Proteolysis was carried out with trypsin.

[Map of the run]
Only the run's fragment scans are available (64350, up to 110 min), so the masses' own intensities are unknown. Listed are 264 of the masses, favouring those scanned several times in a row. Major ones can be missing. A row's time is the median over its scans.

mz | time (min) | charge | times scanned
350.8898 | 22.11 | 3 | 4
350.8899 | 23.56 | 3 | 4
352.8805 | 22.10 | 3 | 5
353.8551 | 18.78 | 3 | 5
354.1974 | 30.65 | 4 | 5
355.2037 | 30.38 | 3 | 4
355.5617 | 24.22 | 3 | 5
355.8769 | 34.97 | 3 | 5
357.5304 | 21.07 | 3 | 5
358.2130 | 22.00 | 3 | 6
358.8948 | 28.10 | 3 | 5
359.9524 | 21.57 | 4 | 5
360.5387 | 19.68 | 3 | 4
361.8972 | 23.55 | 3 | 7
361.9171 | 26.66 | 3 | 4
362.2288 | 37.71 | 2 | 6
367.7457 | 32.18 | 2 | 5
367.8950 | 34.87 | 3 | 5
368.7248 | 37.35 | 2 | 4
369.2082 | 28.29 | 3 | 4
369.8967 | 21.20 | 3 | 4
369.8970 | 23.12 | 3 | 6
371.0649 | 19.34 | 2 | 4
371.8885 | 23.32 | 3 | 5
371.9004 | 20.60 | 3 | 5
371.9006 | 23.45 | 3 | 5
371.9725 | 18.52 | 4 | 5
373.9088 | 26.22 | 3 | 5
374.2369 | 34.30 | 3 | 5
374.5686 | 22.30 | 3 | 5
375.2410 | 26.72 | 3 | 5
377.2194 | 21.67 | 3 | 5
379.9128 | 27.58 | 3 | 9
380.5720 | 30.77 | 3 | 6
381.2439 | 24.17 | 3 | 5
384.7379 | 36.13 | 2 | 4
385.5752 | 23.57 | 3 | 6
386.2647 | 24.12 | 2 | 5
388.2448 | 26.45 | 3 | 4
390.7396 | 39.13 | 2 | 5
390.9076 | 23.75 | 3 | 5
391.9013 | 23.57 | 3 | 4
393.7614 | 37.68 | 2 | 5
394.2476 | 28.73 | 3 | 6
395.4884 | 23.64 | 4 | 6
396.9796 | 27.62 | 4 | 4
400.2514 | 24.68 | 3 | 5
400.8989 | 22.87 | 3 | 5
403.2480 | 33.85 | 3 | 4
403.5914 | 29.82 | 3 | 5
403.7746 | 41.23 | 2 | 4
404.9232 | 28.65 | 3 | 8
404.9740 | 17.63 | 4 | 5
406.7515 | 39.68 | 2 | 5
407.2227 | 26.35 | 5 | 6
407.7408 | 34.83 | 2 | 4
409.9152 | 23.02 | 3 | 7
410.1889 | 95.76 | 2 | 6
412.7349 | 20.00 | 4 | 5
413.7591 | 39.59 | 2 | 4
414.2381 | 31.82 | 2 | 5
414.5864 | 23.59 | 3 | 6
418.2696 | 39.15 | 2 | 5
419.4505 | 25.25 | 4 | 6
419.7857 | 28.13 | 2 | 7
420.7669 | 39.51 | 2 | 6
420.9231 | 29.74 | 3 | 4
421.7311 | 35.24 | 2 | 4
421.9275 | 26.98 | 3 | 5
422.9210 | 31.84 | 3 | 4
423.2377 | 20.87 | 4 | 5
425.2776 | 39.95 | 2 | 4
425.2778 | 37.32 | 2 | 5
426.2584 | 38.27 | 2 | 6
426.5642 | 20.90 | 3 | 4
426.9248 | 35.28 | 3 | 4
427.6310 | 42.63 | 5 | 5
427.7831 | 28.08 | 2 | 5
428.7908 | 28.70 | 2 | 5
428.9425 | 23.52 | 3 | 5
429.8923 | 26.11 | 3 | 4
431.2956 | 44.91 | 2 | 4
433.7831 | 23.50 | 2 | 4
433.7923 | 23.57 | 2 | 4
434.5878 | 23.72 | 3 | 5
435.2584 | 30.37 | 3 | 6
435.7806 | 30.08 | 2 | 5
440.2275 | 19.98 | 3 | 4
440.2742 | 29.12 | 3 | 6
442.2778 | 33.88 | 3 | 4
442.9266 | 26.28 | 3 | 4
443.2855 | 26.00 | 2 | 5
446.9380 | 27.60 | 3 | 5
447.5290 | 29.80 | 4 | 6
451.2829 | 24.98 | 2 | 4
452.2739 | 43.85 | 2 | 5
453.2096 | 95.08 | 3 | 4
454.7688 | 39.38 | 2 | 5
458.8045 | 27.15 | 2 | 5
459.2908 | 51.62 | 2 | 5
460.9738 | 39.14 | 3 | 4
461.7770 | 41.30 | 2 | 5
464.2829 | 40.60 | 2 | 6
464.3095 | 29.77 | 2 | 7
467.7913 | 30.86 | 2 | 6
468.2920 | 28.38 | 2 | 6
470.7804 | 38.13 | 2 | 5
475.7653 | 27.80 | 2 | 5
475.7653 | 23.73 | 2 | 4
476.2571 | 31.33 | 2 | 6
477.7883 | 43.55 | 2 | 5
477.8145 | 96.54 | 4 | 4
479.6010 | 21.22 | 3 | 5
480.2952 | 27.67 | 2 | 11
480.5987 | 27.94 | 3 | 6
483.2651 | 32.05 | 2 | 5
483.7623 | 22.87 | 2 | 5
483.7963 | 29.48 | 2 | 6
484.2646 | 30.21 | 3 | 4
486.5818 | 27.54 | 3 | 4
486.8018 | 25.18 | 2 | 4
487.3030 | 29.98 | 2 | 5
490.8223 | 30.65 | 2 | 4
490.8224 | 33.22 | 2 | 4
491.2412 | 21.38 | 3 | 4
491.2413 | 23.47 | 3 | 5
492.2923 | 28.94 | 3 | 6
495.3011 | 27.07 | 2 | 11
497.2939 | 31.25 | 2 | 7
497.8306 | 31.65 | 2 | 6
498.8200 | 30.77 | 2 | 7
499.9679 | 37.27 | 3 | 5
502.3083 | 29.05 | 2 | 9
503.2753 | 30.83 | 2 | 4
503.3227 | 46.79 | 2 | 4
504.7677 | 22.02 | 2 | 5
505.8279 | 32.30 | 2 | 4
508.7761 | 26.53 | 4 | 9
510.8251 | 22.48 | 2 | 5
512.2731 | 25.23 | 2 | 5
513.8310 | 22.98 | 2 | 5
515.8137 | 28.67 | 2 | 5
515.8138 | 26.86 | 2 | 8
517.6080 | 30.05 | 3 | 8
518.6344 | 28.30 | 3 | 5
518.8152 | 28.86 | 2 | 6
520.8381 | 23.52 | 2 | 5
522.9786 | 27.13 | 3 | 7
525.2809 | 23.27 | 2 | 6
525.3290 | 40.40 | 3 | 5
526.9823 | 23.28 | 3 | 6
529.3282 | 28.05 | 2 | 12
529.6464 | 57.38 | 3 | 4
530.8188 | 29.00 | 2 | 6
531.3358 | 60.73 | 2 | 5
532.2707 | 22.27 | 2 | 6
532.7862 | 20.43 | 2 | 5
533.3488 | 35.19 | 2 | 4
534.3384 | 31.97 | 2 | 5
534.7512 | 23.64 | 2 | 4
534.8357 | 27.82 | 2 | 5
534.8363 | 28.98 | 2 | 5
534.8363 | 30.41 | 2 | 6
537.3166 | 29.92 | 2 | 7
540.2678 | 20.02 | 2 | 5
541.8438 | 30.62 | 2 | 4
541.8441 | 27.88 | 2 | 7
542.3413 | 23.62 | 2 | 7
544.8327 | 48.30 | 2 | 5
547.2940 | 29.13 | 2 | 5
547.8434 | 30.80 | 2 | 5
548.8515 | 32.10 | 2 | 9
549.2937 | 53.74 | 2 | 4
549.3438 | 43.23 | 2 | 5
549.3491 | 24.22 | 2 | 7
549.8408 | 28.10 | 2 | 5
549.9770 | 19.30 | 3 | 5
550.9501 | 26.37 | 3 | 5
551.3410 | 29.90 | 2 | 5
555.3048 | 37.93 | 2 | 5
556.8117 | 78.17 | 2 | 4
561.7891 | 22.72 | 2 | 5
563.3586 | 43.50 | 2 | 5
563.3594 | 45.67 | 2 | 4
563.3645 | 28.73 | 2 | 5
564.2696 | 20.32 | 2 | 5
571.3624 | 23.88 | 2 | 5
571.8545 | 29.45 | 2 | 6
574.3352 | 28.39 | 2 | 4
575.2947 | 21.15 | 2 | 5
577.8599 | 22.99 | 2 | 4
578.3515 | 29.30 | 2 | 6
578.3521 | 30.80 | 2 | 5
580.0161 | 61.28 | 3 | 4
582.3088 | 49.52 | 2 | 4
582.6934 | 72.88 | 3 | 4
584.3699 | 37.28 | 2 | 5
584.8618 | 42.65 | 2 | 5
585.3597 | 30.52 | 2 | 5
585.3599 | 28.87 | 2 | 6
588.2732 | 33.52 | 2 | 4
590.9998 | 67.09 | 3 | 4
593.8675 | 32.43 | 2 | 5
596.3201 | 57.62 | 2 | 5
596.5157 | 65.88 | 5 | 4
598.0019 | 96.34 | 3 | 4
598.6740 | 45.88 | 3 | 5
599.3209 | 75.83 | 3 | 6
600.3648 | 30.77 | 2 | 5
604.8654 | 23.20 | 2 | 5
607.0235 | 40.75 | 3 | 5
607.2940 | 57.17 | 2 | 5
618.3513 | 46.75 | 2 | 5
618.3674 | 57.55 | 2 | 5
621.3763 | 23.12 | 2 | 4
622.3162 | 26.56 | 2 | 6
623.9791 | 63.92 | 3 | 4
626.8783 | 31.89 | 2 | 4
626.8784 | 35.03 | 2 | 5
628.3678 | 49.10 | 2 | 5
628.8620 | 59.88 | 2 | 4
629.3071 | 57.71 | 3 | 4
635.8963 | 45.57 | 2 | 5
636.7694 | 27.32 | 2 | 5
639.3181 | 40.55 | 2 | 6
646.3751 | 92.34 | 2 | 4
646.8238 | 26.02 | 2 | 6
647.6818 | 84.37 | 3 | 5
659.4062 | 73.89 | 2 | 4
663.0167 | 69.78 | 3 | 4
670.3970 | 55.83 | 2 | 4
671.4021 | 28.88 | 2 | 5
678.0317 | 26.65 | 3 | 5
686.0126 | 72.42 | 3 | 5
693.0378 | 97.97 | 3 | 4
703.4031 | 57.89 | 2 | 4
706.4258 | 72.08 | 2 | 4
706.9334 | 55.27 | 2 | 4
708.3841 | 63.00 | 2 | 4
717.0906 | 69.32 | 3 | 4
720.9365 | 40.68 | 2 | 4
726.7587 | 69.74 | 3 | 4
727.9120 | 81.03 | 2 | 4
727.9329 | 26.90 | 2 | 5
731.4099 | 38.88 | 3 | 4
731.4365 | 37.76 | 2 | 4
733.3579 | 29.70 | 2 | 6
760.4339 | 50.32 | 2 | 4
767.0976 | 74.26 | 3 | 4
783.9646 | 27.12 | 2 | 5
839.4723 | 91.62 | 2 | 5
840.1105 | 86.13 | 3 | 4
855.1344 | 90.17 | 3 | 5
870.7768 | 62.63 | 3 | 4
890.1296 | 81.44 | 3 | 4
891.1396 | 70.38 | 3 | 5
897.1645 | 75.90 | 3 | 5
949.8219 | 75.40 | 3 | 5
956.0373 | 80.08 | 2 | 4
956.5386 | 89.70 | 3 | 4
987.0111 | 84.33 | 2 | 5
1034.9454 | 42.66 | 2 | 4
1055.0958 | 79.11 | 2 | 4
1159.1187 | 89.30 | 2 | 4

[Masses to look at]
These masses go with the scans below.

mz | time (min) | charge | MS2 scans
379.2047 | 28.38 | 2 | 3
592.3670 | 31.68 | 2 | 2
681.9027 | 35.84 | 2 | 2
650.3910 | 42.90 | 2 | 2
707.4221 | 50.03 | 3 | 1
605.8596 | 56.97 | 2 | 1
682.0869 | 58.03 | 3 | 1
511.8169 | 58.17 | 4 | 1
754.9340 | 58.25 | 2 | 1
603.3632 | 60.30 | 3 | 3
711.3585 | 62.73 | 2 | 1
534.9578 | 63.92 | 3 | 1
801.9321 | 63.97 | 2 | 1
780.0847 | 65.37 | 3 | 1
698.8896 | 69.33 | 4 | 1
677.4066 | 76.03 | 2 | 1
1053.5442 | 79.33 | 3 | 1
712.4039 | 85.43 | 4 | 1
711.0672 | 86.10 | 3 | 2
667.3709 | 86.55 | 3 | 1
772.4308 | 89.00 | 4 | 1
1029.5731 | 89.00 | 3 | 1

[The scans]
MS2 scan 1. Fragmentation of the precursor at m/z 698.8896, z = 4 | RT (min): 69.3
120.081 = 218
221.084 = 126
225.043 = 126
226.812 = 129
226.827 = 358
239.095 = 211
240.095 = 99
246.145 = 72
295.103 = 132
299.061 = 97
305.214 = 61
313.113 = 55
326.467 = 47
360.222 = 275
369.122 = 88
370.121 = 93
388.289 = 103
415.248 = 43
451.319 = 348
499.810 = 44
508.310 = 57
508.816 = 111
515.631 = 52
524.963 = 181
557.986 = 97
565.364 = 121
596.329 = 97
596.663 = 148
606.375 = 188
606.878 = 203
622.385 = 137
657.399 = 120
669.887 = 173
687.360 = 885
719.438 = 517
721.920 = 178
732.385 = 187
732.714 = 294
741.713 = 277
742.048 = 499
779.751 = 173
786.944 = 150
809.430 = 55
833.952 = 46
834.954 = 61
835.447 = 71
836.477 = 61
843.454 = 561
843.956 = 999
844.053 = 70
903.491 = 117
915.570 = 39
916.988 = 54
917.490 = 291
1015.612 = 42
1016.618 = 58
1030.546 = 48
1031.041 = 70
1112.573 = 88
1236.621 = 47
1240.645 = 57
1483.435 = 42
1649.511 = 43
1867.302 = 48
Candidate: (tmtpro)-RVTPVGTPVTEEDFLQPGNK(tmtpro)
Conf.: good, 90%
Fragment matches:
immonium F 120.081
intact tag 305.214
y4^2 360.222
y1 451.319
b7^2 508.310
y2 565.364
b9^2 606.375
b9^2 M+1 606.878
y3 622.385
y4 719.438
b13^2 843.454
b13^2 M+1 843.956
b14^2 916.988
b7 1015.612

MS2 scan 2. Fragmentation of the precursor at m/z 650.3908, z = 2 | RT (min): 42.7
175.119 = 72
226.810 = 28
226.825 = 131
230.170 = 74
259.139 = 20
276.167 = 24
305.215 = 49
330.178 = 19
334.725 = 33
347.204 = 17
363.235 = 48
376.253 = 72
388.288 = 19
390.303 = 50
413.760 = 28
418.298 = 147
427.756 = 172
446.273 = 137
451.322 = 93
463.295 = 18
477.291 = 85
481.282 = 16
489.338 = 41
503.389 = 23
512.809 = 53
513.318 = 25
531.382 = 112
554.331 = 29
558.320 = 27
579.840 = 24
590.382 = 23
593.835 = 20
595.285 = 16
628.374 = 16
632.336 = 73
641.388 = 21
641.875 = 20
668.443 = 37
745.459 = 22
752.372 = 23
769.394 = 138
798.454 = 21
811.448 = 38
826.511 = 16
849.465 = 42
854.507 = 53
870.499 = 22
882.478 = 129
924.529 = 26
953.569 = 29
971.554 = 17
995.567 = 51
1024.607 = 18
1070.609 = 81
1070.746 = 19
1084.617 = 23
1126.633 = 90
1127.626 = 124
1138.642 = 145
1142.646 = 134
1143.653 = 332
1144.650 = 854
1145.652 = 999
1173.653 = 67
Candidate: (tmtpro)-LIHGQ(deam)VATR
Conf.: firm, 99%
Fragment matches:
y1 175.119
y2-NH3 259.139
y2 276.167
intact tag 305.215
y3-NH3 330.178
y3 347.204
b4^2 363.235
a1 390.303
b1 418.298
b5^2 427.756
y4 446.273
b6^2 477.291
a2 503.389
b7^2 512.809
b2 531.382
b8-H2O^2 554.331
y6 632.336
parent-H2O^2 641.388
parent-NH3^2 641.875
b3 668.443
y7-NH3 752.372
y7 769.394
a5 826.511
b5 854.507
y8 882.478
b6 953.569
b7 1024.607

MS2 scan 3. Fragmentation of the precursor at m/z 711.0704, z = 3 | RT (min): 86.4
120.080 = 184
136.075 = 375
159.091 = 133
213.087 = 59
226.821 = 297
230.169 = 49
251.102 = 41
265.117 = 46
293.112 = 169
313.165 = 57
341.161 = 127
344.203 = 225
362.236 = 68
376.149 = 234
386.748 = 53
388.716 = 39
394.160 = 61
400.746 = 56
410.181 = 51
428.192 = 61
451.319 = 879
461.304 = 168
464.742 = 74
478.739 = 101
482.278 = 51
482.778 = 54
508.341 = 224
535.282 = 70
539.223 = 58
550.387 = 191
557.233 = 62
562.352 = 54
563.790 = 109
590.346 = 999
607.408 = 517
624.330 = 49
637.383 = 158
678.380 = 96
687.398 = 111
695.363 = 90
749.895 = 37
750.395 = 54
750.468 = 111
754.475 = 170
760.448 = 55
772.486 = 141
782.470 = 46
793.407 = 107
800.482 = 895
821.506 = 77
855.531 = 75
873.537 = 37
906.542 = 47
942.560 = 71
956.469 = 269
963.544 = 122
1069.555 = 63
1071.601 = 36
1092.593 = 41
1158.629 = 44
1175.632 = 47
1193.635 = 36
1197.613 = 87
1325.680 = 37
Candidate: (tmtpro)-EIMN(deam)YIGALALEGK(tmtpro)
Conf.: firm, 99%
Fragment matches:
immonium Y 136.075
y1 451.319
y2 508.341
y3 637.383
b3 678.380
y4 750.468
b4 793.407
y5 821.506
b5 956.469
b6 1069.555
b8 1197.613

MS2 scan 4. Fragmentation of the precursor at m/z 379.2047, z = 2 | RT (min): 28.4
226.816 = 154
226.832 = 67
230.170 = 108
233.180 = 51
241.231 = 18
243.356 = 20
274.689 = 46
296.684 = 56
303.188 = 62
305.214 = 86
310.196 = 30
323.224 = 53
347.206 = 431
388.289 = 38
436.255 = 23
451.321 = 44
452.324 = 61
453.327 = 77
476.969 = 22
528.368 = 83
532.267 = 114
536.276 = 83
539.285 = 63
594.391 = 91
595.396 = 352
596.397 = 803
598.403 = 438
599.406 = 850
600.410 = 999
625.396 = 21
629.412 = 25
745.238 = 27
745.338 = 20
Candidate: no reliable match

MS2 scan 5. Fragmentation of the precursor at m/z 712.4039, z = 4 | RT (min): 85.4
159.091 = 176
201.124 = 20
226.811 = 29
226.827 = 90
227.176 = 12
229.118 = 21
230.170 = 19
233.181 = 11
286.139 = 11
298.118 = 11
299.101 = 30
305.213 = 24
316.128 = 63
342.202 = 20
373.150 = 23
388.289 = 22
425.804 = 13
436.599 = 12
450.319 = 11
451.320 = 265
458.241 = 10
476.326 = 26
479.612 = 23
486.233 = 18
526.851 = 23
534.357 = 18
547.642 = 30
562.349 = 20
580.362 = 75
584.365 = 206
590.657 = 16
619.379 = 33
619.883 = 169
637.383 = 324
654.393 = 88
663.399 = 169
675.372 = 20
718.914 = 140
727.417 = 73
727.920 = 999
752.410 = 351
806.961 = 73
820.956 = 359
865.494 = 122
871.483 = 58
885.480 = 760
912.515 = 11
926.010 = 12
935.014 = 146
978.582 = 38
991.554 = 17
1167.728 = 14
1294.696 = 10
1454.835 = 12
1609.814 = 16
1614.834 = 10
Candidate: (tmtpro)-K(tmtpro)LTTDASEWEVLLDGEK(tmtpro)
Conf.: firm, 99%
Fragment matches:
immonium W 159.091
int EV-CO 201.124
int LL 227.176
int EV 229.118
int LDG 286.139
int EW-H2O 298.118
intact tag 305.213
int EW 316.128
int EVL 342.202
b2^2 425.804
y1 451.320
b3^2 476.326
b4^2 526.851
y2-H2O 562.349
y2 580.362
b5^2 584.365
y3-H2O 619.379
b6^2 619.883
y3 637.383
b7-H2O^2 654.393
b7^2 663.399
b8-H2O^2 718.914
b8^2 727.920
y4 752.410
b9^2 820.956
y5 865.494
b10^2 885.480
b11-H2O^2 926.010
b11^2 935.014
y6 978.582
b12^2 991.554
b5 1167.728
b8 1454.835

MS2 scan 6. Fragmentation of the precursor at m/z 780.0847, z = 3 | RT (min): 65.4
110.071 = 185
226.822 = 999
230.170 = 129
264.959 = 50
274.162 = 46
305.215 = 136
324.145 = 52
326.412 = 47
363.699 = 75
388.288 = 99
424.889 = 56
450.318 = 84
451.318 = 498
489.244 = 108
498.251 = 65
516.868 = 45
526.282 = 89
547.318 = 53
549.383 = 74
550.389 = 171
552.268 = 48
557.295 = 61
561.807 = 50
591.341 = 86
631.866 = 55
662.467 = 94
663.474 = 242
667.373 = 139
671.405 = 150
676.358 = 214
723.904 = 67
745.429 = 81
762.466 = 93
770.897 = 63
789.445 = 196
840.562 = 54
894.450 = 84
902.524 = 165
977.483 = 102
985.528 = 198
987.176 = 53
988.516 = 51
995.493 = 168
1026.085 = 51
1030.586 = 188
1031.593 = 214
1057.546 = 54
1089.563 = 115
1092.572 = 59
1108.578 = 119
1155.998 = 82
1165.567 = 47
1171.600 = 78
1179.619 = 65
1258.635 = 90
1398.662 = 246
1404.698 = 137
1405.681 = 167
Candidate: (tmtpro)-QNELLQHWGEQGYK(tmtpro)
Conf.: firm, 99%
Fragment matches:
immonium H 110.071
intact tag 305.215
y1 451.318
b2 547.318
y3 671.405
b3 676.358
b4 789.445
b5 902.524
y6 985.528
b6 1030.586
b6 M+1 1031.593
y7 1171.600

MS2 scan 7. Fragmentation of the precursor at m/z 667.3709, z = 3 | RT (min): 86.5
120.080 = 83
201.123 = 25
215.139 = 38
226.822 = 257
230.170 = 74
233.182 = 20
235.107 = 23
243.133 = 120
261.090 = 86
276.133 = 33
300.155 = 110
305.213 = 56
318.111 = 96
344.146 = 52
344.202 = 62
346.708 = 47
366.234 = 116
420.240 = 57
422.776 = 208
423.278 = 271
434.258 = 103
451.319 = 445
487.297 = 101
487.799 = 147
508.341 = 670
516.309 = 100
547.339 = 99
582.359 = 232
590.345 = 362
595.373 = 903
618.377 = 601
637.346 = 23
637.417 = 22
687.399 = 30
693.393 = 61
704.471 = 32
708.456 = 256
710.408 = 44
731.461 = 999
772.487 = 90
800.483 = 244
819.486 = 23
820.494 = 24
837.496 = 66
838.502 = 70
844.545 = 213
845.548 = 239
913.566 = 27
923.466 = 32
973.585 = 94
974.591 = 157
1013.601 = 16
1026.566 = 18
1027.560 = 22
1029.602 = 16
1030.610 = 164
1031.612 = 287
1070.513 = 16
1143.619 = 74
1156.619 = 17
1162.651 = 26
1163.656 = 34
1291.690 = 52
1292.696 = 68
Candidate: (tmtpro)-DLGPIIDDFQMK(tmtpro)
Conf.: firm, 99%
Fragment matches:
immonium F 120.080
intact tag 305.213
b1 420.240
y1 451.319
y2 582.359
b3 590.345
b4 687.399
y3-NH3 693.393
a5 772.487
b5 800.483
b6 913.566
y6-NH3 1070.513
b8 1143.619
Probable second peptide in the scan: (tmtpro)-ELALLEGMEISGK(tmtpro), charge 3, m/z 666.72; its peaks: y2 508.341, b2 547.339, y3 595.373, b3 618.377, y4 708.456, b4 731.461, y5 837.496, b5 844.545, b6 973.585, b7 1030.610

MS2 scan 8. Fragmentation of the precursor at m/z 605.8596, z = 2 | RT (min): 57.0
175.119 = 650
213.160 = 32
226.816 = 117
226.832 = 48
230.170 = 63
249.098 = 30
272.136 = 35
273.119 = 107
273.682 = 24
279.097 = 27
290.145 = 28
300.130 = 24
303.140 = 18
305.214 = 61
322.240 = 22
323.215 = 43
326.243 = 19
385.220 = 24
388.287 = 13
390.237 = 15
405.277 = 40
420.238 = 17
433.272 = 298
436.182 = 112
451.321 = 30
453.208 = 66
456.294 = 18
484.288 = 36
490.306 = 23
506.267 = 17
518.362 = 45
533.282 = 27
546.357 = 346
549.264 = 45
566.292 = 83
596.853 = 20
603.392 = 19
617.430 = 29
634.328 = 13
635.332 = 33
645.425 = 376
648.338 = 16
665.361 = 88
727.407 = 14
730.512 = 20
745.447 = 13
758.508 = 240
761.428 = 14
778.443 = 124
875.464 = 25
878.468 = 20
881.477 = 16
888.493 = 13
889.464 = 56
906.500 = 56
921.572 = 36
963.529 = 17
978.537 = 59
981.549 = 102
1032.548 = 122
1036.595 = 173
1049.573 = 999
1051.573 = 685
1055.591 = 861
Candidate: (tmtpro)-QIVLYDR
Conf.: firm, 99%
Fragment matches:
y1 175.119
int IV 213.160
y2-H2O 272.136
y2-NH3 273.119
int YD 279.097
y2 290.145
intact tag 305.214
int IVL 326.243
a1 405.277
b1 433.272
y3-NH3 436.182
y3 453.208
a2 518.362
b2 546.357
y4-NH3 549.264
y4 566.292
parent-H2O^2 596.853
a3 617.430
b3 645.425
y5-NH3 648.338
y5 665.361
a4 730.512
b4 758.508
y6 778.443
b5 921.572
b6 1036.595

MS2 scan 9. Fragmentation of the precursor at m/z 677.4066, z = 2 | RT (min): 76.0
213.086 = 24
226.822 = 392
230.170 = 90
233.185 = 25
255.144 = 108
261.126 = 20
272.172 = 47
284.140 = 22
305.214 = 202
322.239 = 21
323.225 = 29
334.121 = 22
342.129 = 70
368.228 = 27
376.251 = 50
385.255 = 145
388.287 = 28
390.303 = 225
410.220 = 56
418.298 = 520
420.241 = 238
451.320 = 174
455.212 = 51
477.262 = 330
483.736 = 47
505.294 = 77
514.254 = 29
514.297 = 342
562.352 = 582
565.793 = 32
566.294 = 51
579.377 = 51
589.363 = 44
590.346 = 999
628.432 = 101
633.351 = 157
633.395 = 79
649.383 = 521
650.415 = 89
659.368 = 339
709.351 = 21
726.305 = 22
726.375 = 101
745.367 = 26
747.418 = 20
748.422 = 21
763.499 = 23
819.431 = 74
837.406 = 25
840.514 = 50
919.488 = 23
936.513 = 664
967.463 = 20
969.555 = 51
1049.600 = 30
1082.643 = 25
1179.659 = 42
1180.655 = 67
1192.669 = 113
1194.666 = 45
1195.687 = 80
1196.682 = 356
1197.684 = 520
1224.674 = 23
Candidate: (tmtpro)-IPLPDELPR
Conf.: firm, 99%
Fragment matches:
y2-NH3 255.144
y2 272.172
intact tag 305.214
int PDE 342.129
y3-NH3 368.228
y3 385.255
a1 390.303
b1 418.298
int LPDE 455.212
y4 514.297
b3 628.432
y6-NH3 709.351
y6 726.375
b5 840.514
y8-NH3 919.488
y8 936.513
b6 969.555
b7 1082.643
Probable second peptide in the scan: (tmtpro)-AEQWM(ox)LDALAQK(tmtpro), charge 3, m/z 676.71; its peaks: y1 451.320, b2 505.294, y2 579.377, b3 633.351, y3 650.415, y4 763.499, b4 819.431

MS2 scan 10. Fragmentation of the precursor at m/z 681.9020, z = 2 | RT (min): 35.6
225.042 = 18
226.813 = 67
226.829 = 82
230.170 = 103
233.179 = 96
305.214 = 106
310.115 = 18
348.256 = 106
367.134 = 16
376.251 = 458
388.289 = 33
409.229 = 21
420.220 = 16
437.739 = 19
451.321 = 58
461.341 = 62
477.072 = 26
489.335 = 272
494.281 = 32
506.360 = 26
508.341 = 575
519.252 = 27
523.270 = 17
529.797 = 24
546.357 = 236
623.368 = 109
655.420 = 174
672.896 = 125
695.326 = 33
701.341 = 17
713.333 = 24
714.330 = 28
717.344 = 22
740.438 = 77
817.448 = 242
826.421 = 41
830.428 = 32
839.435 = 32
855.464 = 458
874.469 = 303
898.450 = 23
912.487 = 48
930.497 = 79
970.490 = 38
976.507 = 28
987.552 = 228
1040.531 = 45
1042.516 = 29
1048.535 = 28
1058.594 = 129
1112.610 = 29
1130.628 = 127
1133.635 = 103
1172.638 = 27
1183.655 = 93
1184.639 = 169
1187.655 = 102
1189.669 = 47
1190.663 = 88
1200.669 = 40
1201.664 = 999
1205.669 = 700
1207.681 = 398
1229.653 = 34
Candidate: (tmtpro)-ALGHGDGK(tmtpro)
Conf.: firm, 99%
Fragment matches:
intact tag 305.214
int HGD 310.115
a1 348.256
int GHGD 367.134
b1 376.251
y5^2 409.229
y6^2 437.739
y1 451.321
a2 461.341
b2 489.335
y7^2 494.281
y2 508.341
b3 546.357
y3 623.368
parent-H2O^2 672.896
b5 740.438
y5 817.448
b6 855.464
y6 874.469
b7 912.487
y7 987.552

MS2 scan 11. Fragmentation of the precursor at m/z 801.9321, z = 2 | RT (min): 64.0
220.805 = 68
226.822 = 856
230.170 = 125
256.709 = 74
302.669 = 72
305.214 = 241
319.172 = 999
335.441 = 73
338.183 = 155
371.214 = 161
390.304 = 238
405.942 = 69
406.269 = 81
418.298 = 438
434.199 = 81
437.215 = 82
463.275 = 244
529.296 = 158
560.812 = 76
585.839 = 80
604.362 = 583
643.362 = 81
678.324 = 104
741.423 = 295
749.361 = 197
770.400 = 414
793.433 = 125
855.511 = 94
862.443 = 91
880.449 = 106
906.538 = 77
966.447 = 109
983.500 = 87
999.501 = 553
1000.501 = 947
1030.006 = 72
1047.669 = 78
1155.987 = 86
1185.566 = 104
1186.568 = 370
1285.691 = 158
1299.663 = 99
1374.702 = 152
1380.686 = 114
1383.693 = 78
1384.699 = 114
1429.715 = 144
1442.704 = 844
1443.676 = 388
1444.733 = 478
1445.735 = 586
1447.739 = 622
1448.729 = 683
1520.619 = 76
Candidate: (tmtpro)-IADHIAMLDSGR
Conf.: firm, 99%
Fragment matches:
intact tag 305.214
y3 319.172
a1 390.304
b1 418.298
y4 434.199
int ADHI 437.215
b6^2 463.275
b3 604.362
y6 678.324
b4 741.423
y7 749.361
y8 862.443
y9 999.501
y11 1185.566

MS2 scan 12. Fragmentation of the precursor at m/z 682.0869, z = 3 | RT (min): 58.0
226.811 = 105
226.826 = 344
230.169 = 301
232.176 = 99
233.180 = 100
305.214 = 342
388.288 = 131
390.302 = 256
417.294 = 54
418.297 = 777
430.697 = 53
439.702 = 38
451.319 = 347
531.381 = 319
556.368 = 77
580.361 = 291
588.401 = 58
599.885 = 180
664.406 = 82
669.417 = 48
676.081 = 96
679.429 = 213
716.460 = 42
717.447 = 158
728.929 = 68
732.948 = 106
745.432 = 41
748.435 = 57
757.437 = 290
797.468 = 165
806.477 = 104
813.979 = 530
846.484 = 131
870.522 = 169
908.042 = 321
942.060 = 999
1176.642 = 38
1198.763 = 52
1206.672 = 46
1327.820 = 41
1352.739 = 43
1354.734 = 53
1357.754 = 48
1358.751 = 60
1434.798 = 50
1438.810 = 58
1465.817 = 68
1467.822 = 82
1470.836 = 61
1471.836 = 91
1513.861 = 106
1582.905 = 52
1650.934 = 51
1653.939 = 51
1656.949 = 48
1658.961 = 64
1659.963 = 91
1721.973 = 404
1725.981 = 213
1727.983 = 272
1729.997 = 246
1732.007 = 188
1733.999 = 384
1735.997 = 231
Candidate: (tmtpro)-IIGEESK(tmtpro)VEK(tmtpro)
Conf.: firm, 99%
Fragment matches:
intact tag 305.214
a1 390.302
b1 418.297
y1 451.319
b2 531.381
y4^2 556.368
y2 580.361
b3 588.401
y5^2 599.885
y6^2 664.406
parent-H2O^3 676.081
y3 679.429
b4 717.447
y7^2 728.929
b8^2 732.948
y8-H2O^2 748.435
y8^2 757.437
b9^2 797.468
y9^2 813.979
b5 846.484
y5 1198.763
y8 1513.861

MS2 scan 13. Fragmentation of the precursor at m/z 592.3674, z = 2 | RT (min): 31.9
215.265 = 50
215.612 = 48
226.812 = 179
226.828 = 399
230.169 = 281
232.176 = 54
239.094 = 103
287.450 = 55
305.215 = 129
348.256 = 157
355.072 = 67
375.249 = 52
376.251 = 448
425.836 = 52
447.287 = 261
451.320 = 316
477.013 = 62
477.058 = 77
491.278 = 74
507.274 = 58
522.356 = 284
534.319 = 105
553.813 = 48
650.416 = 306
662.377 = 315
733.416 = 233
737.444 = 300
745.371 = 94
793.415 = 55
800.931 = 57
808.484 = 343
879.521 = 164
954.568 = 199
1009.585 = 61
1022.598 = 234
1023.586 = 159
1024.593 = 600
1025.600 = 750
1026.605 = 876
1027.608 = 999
Candidate: not identified

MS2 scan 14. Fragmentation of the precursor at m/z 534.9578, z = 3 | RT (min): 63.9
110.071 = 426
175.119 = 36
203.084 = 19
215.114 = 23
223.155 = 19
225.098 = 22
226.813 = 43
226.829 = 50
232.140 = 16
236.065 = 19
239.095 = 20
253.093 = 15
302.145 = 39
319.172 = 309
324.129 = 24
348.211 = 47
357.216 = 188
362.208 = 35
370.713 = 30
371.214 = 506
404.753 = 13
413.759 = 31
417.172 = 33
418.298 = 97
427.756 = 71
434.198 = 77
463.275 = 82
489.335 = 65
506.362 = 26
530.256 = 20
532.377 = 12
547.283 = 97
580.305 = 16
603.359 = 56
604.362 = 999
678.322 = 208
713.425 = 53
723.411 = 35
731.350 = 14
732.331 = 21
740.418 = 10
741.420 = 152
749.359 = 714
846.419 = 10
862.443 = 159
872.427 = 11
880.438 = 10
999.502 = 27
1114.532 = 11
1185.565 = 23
Same neutral mass as scan 11, in a different charge state and at about the same time. Recurring here: that scan's b6^2, y3, y4, y6, y7, y8, y9 and y11.
Candidate: (tmtpro)-IADHIAMLDSGR
Conf.: firm, 99%
Fragment matches:
immonium H 110.071
y1 175.119
int AM 203.084
y2-NH3 215.114
int DH-CO 225.098
y2 232.140
int DH 253.093
y3-NH3 302.145
y3 319.172
int ADH 324.129
b4-H2O^2 362.208
b4^2 371.214
y4-NH3 417.172
b1 418.298
b5^2 427.756
y4 434.198
b6^2 463.275
b2 489.335
y5-NH3 530.256
y5 547.283
b3 604.362
y6 678.322
a4 713.425
b4-H2O 723.411
y7-H2O 731.350
y7-NH3 732.331
b4 741.420
y7 749.359
y8 862.443
y9 999.502
y10 1114.532
y11 1185.565

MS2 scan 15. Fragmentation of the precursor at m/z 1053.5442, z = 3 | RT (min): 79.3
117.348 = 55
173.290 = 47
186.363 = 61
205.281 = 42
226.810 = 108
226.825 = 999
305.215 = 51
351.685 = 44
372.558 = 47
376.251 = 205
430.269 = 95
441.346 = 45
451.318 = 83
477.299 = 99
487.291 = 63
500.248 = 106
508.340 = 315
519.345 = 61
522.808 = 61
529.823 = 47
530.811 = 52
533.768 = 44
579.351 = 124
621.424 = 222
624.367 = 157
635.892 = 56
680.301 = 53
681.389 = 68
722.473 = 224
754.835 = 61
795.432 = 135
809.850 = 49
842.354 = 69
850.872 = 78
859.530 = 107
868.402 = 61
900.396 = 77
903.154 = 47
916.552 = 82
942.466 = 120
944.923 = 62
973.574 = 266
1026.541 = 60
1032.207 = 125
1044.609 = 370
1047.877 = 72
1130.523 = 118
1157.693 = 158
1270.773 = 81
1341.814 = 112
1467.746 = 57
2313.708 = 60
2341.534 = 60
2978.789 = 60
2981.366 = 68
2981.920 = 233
Candidate: (tmtpro)-ATFGNM(ox)GMNDEETVALIAGGHTLGK(tmtpro)
Conf.: firm, 99%
Fragment matches:
intact tag 305.215
b1 376.251
y5^2 430.269
y1 451.318
b2 477.299
y7^2 487.291
y2 508.340
y8^2 522.808
y9^2 579.351
y3 621.424
b3 624.367
y10^2 635.892
b4 681.389
y4 722.473
b5 795.432
y5 859.530
y6 916.552
b6 942.466
y7 973.574
parent-CH4SO^3 1032.207
y8 1044.609
b8 1130.523
y9 1157.693
y10 1270.773
y11 1341.814

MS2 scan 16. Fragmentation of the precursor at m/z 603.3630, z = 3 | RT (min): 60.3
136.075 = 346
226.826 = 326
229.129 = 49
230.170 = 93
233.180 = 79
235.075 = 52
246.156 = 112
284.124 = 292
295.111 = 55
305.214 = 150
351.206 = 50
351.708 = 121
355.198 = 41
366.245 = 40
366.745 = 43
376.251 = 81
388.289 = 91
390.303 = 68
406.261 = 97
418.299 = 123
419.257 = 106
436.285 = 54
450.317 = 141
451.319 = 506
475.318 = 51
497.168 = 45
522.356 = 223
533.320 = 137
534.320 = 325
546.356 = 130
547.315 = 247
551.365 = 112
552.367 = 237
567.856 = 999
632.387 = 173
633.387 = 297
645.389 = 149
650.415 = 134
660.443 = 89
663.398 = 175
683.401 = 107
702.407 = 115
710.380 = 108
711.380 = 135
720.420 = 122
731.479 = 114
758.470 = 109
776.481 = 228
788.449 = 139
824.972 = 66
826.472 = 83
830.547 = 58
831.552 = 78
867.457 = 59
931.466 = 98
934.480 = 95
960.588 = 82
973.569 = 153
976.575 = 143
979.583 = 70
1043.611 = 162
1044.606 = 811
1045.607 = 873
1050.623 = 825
Candidate: (tmtpro)-AVSTLPADVQAK(tmtpro)
Conf.: firm, 99%
Fragment matches:
intact tag 305.214
b1 376.251
y1 451.319
b2 475.318
y2 522.356
y3-NH3 633.387
b4-H2O 645.389
y3 650.415
b4 663.398
b5-H2O 758.470
b5 776.481

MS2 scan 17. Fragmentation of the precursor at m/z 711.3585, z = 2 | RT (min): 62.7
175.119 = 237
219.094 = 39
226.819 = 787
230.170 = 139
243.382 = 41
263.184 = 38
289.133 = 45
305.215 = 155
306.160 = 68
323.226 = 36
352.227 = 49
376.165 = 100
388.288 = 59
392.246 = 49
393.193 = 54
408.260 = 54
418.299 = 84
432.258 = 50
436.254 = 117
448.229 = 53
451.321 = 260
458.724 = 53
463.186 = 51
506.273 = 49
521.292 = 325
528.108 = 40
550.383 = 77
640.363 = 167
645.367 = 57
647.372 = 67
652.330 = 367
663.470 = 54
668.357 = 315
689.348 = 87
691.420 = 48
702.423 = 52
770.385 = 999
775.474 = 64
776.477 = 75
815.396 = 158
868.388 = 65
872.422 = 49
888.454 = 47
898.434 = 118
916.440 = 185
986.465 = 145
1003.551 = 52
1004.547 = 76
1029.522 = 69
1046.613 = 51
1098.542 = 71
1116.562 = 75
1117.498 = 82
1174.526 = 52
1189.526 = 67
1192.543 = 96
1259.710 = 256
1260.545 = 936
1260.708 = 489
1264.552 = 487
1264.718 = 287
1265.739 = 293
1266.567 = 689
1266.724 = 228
Candidate: (tmtpro)-MTDYTLSMR
Conf.: firm, 99%
Fragment matches:
y1 175.119
y2-NH3 289.133
intact tag 305.215
y2 306.160
y3-NH3 376.165
y3 393.193
a1 408.260
b1 436.254
y4 506.273
b3 652.330
y6 770.385
b4 815.396
y7-NH3 868.388
b5-H2O 898.434
b5 916.440
y8 986.465
b6 1029.522
b7-H2O 1098.542
b7 1116.562

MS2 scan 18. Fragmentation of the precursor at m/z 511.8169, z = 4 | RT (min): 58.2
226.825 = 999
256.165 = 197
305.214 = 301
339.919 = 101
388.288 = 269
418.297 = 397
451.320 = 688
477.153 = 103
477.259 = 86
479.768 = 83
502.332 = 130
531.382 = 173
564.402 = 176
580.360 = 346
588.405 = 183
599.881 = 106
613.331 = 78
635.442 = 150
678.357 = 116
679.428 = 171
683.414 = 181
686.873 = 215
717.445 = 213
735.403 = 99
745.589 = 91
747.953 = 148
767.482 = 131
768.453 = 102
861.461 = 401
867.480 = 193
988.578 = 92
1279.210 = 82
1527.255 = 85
Same neutral mass as scan 12, in a different charge state and at about the same time. The peaks in common include that scan's b1, b2, b3, b4, y1, y2, y3 and y5^2.
Candidate: (tmtpro)-IIGEESK(tmtpro)VEK(tmtpro)
Conf.: firm, 99%
Fragment matches:
intact tag 305.214
b1 418.297
y1 451.320
b2 531.382
y2 580.360
b3 588.405
y5^2 599.881
y3 679.428
b7^2 683.414
b4 717.445

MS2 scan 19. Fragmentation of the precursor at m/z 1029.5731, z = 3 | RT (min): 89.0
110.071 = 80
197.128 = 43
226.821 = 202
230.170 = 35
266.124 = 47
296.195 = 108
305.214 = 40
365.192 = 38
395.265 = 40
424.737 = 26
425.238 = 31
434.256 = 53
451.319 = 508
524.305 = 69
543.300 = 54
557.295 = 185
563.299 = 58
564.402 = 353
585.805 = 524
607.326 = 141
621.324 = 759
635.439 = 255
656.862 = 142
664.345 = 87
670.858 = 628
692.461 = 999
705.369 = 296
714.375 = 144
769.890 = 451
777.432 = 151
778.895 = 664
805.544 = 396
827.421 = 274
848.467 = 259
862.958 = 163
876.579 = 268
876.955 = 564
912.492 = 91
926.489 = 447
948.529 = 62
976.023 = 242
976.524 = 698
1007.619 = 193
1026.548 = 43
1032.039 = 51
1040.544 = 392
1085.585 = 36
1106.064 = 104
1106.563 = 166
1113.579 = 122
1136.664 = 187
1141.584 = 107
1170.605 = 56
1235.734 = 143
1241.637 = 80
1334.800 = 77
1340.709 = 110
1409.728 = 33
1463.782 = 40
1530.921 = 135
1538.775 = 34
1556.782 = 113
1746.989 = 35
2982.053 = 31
Candidate: (tmtpro)-EETLAQHGAVSEPVVVEMAIGALK(tmtpro)
Conf.: firm, 99%
Fragment matches:
immonium H 110.071
int PV 197.128
int QH 266.124
int PVV 296.195
intact tag 305.214
int HGAV 365.192
int PVVV 395.265
int EPVV 425.238
b1 434.256
y1 451.319
int PVVVE 524.305
b7^2 557.295
b2 563.299
y2 564.402
b8^2 585.805
b9^2 621.324
y3 635.439
b3 664.345
b10^2 670.858
y4 692.461
b11-H2O^2 705.369
b11^2 714.375
b12-H2O^2 769.890
b4 777.432
b12^2 778.895
y5 805.544
b13^2 827.421
b5 848.467
y6 876.579
b14^2 876.955
b15^2 926.489
a6 948.529
b16^2 976.023
b6 976.524
y7 1007.619
b17-NH3^2 1032.039
b17^2 1040.544
a7 1085.585
b18^2 1106.064
b18^2 M+1 1106.563
b7 1113.579
y8 1136.664
b19^2 1141.584
b8 1170.605
y9 1235.734
b9 1241.637
y10 1334.800
b10 1340.709
b11-H2O 1409.728
y12 1530.921
b12-H2O 1538.775
b12 1556.782
y14 1746.989

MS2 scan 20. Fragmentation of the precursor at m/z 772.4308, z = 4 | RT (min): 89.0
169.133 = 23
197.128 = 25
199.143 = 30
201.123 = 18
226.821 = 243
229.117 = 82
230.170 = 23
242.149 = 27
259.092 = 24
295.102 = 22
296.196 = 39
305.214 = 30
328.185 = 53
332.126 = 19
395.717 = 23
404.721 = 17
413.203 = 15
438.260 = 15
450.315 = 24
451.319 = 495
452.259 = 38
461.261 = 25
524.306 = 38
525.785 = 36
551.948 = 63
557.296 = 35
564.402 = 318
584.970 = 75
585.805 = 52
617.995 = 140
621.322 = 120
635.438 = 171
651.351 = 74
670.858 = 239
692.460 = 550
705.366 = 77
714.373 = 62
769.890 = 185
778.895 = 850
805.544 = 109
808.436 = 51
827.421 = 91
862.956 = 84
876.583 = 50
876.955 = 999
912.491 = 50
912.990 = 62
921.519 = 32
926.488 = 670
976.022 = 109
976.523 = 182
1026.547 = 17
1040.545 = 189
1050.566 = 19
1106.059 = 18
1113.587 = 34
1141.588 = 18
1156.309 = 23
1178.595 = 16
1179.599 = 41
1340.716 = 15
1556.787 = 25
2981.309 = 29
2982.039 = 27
Same neutral mass as scan 19, in a different charge state and at about the same time. Shared peaks include scan 19's b18^2, b19^2, y1, y2, y3, y4, y5 and y6.
Candidate: (tmtpro)-EETLAQHGAVSEPVVVEMAIGALK(tmtpro)
Conf.: firm, 99%
Fragment matches:
int PV-CO 169.133
int PV 197.128
int VV 199.143
int VE-CO 201.123
int VE 229.117
int AIG 242.149
int PVV 296.196
intact tag 305.214
int VVE 328.185
int EMA 332.126
int VSEP 413.203
y1 451.319
int PVVVE 524.306
b7^2 557.296
y2 564.402
b8^2 585.805
b9^2 621.322
y3 635.438
b10^2 670.858
y4 692.460
b11-H2O^2 705.366
b11^2 714.373
b12-H2O^2 769.890
b12^2 778.895
y5 805.544
b13^2 827.421
y6 876.583
b14^2 876.955
b15^2 926.488
b16^2 976.022
b6 976.523
b17^2 1040.545
b18^2 1106.059
b7 1113.587
b19^2 1141.588
b10 1340.716
b12 1556.787

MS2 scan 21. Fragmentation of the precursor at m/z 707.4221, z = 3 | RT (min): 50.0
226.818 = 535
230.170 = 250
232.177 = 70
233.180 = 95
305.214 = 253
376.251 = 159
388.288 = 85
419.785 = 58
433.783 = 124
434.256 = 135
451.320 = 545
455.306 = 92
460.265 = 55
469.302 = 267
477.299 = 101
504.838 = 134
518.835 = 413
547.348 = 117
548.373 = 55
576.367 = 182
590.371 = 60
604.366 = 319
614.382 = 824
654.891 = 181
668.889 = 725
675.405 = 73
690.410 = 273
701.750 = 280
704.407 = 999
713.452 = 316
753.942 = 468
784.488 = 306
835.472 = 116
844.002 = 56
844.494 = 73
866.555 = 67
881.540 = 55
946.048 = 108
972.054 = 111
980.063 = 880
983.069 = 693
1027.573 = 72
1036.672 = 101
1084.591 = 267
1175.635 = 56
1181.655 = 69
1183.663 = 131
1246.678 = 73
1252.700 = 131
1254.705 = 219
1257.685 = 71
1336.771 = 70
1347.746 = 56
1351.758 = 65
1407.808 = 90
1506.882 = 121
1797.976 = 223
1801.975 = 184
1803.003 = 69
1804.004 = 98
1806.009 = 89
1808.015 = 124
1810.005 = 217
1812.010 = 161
Candidate: (tmtpro)-EK(tmtpro)AVGNEAVYK(tmtpro)
Conf.: firm, 99%
Fragment matches:
intact tag 305.214
b2^2 433.783
b1 434.256
y1 451.320
b3^2 469.302
b4^2 518.835
b5^2 547.348
b6^2 604.366
y2 614.382
b7^2 668.889
parent-NH3^3 701.750
b8^2 704.407
y3 713.452
b9^2 753.942
y4 784.488
b10^2 835.472
y10^2 844.002
b2 866.555
y6 1027.573
b4 1036.672
y7 1084.591
y8 1183.663
y9 1254.705
b7 1336.771
b8 1407.808
b9 1506.882

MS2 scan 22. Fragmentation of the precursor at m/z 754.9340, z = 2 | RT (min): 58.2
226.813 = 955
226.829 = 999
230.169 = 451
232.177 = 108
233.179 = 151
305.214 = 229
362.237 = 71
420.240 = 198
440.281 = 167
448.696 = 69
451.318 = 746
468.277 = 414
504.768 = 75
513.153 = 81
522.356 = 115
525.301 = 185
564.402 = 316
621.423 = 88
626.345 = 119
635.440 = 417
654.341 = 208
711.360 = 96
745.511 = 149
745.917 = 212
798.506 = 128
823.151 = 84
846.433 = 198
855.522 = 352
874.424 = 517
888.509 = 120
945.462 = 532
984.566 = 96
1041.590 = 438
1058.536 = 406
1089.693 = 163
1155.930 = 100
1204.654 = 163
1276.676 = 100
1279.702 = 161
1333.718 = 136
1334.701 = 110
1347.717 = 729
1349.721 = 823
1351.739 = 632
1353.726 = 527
Candidate: (tmtpro)-YGEGYALK(tmtpro)
Conf.: firm, 99%
Fragment matches:
intact tag 305.214
a1 440.281
y1 451.318
b1 468.277
b2 525.301
y2 564.402
a3 626.345
y3 635.440
b3 654.341
b4 711.360
y4 798.506
a5 846.433
y5 855.522
b5 874.424
b6 945.462
y6 984.566
y7 1041.590
b7 1058.536

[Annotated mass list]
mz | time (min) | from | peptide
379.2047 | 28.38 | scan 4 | not assigned
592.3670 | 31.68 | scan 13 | not assigned
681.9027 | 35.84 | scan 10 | (tmtpro)-ALGHGDGK(tmtpro)
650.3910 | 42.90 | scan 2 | (tmtpro)-LIHGQ(deam)VATR
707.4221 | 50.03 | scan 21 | (tmtpro)-EK(tmtpro)AVGNEAVYK(tmtpro)
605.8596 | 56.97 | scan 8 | (tmtpro)-QIVLYDR
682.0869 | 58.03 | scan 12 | (tmtpro)-IIGEESK(tmtpro)VEK(tmtpro)
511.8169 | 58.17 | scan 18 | (tmtpro)-IIGEESK(tmtpro)VEK(tmtpro)
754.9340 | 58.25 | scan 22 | (tmtpro)-YGEGYALK(tmtpro)
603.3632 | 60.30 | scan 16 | (tmtpro)-AVSTLPADVQAK(tmtpro)
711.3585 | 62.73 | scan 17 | (tmtpro)-MTDYTLSMR
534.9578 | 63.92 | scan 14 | (tmtpro)-IADHIAMLDSGR
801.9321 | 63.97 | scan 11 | (tmtpro)-IADHIAMLDSGR
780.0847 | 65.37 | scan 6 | (tmtpro)-QNELLQHWGEQGYK(tmtpro)
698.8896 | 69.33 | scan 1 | (tmtpro)-RVTPVGTPVTEEDFLQPGNK(tmtpro)
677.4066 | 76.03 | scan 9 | (tmtpro)-IPLPDELPR
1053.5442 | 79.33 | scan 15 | (tmtpro)-ATFGNM(ox)GMNDEETVALIAGGHTLGK(tmtpro)
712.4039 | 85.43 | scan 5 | (tmtpro)-K(tmtpro)LTTDASEWEVLLDGEK(tmtpro)
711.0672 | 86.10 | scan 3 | (tmtpro)-EIMN(deam)YIGALALEGK(tmtpro)
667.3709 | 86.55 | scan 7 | (tmtpro)-DLGPIIDDFQMK(tmtpro)
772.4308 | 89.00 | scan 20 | (tmtpro)-EETLAQHGAVSEPVVVEMAIGALK(tmtpro)
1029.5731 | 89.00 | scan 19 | (tmtpro)-EETLAQHGAVSEPVVVEMAIGALK(tmtpro)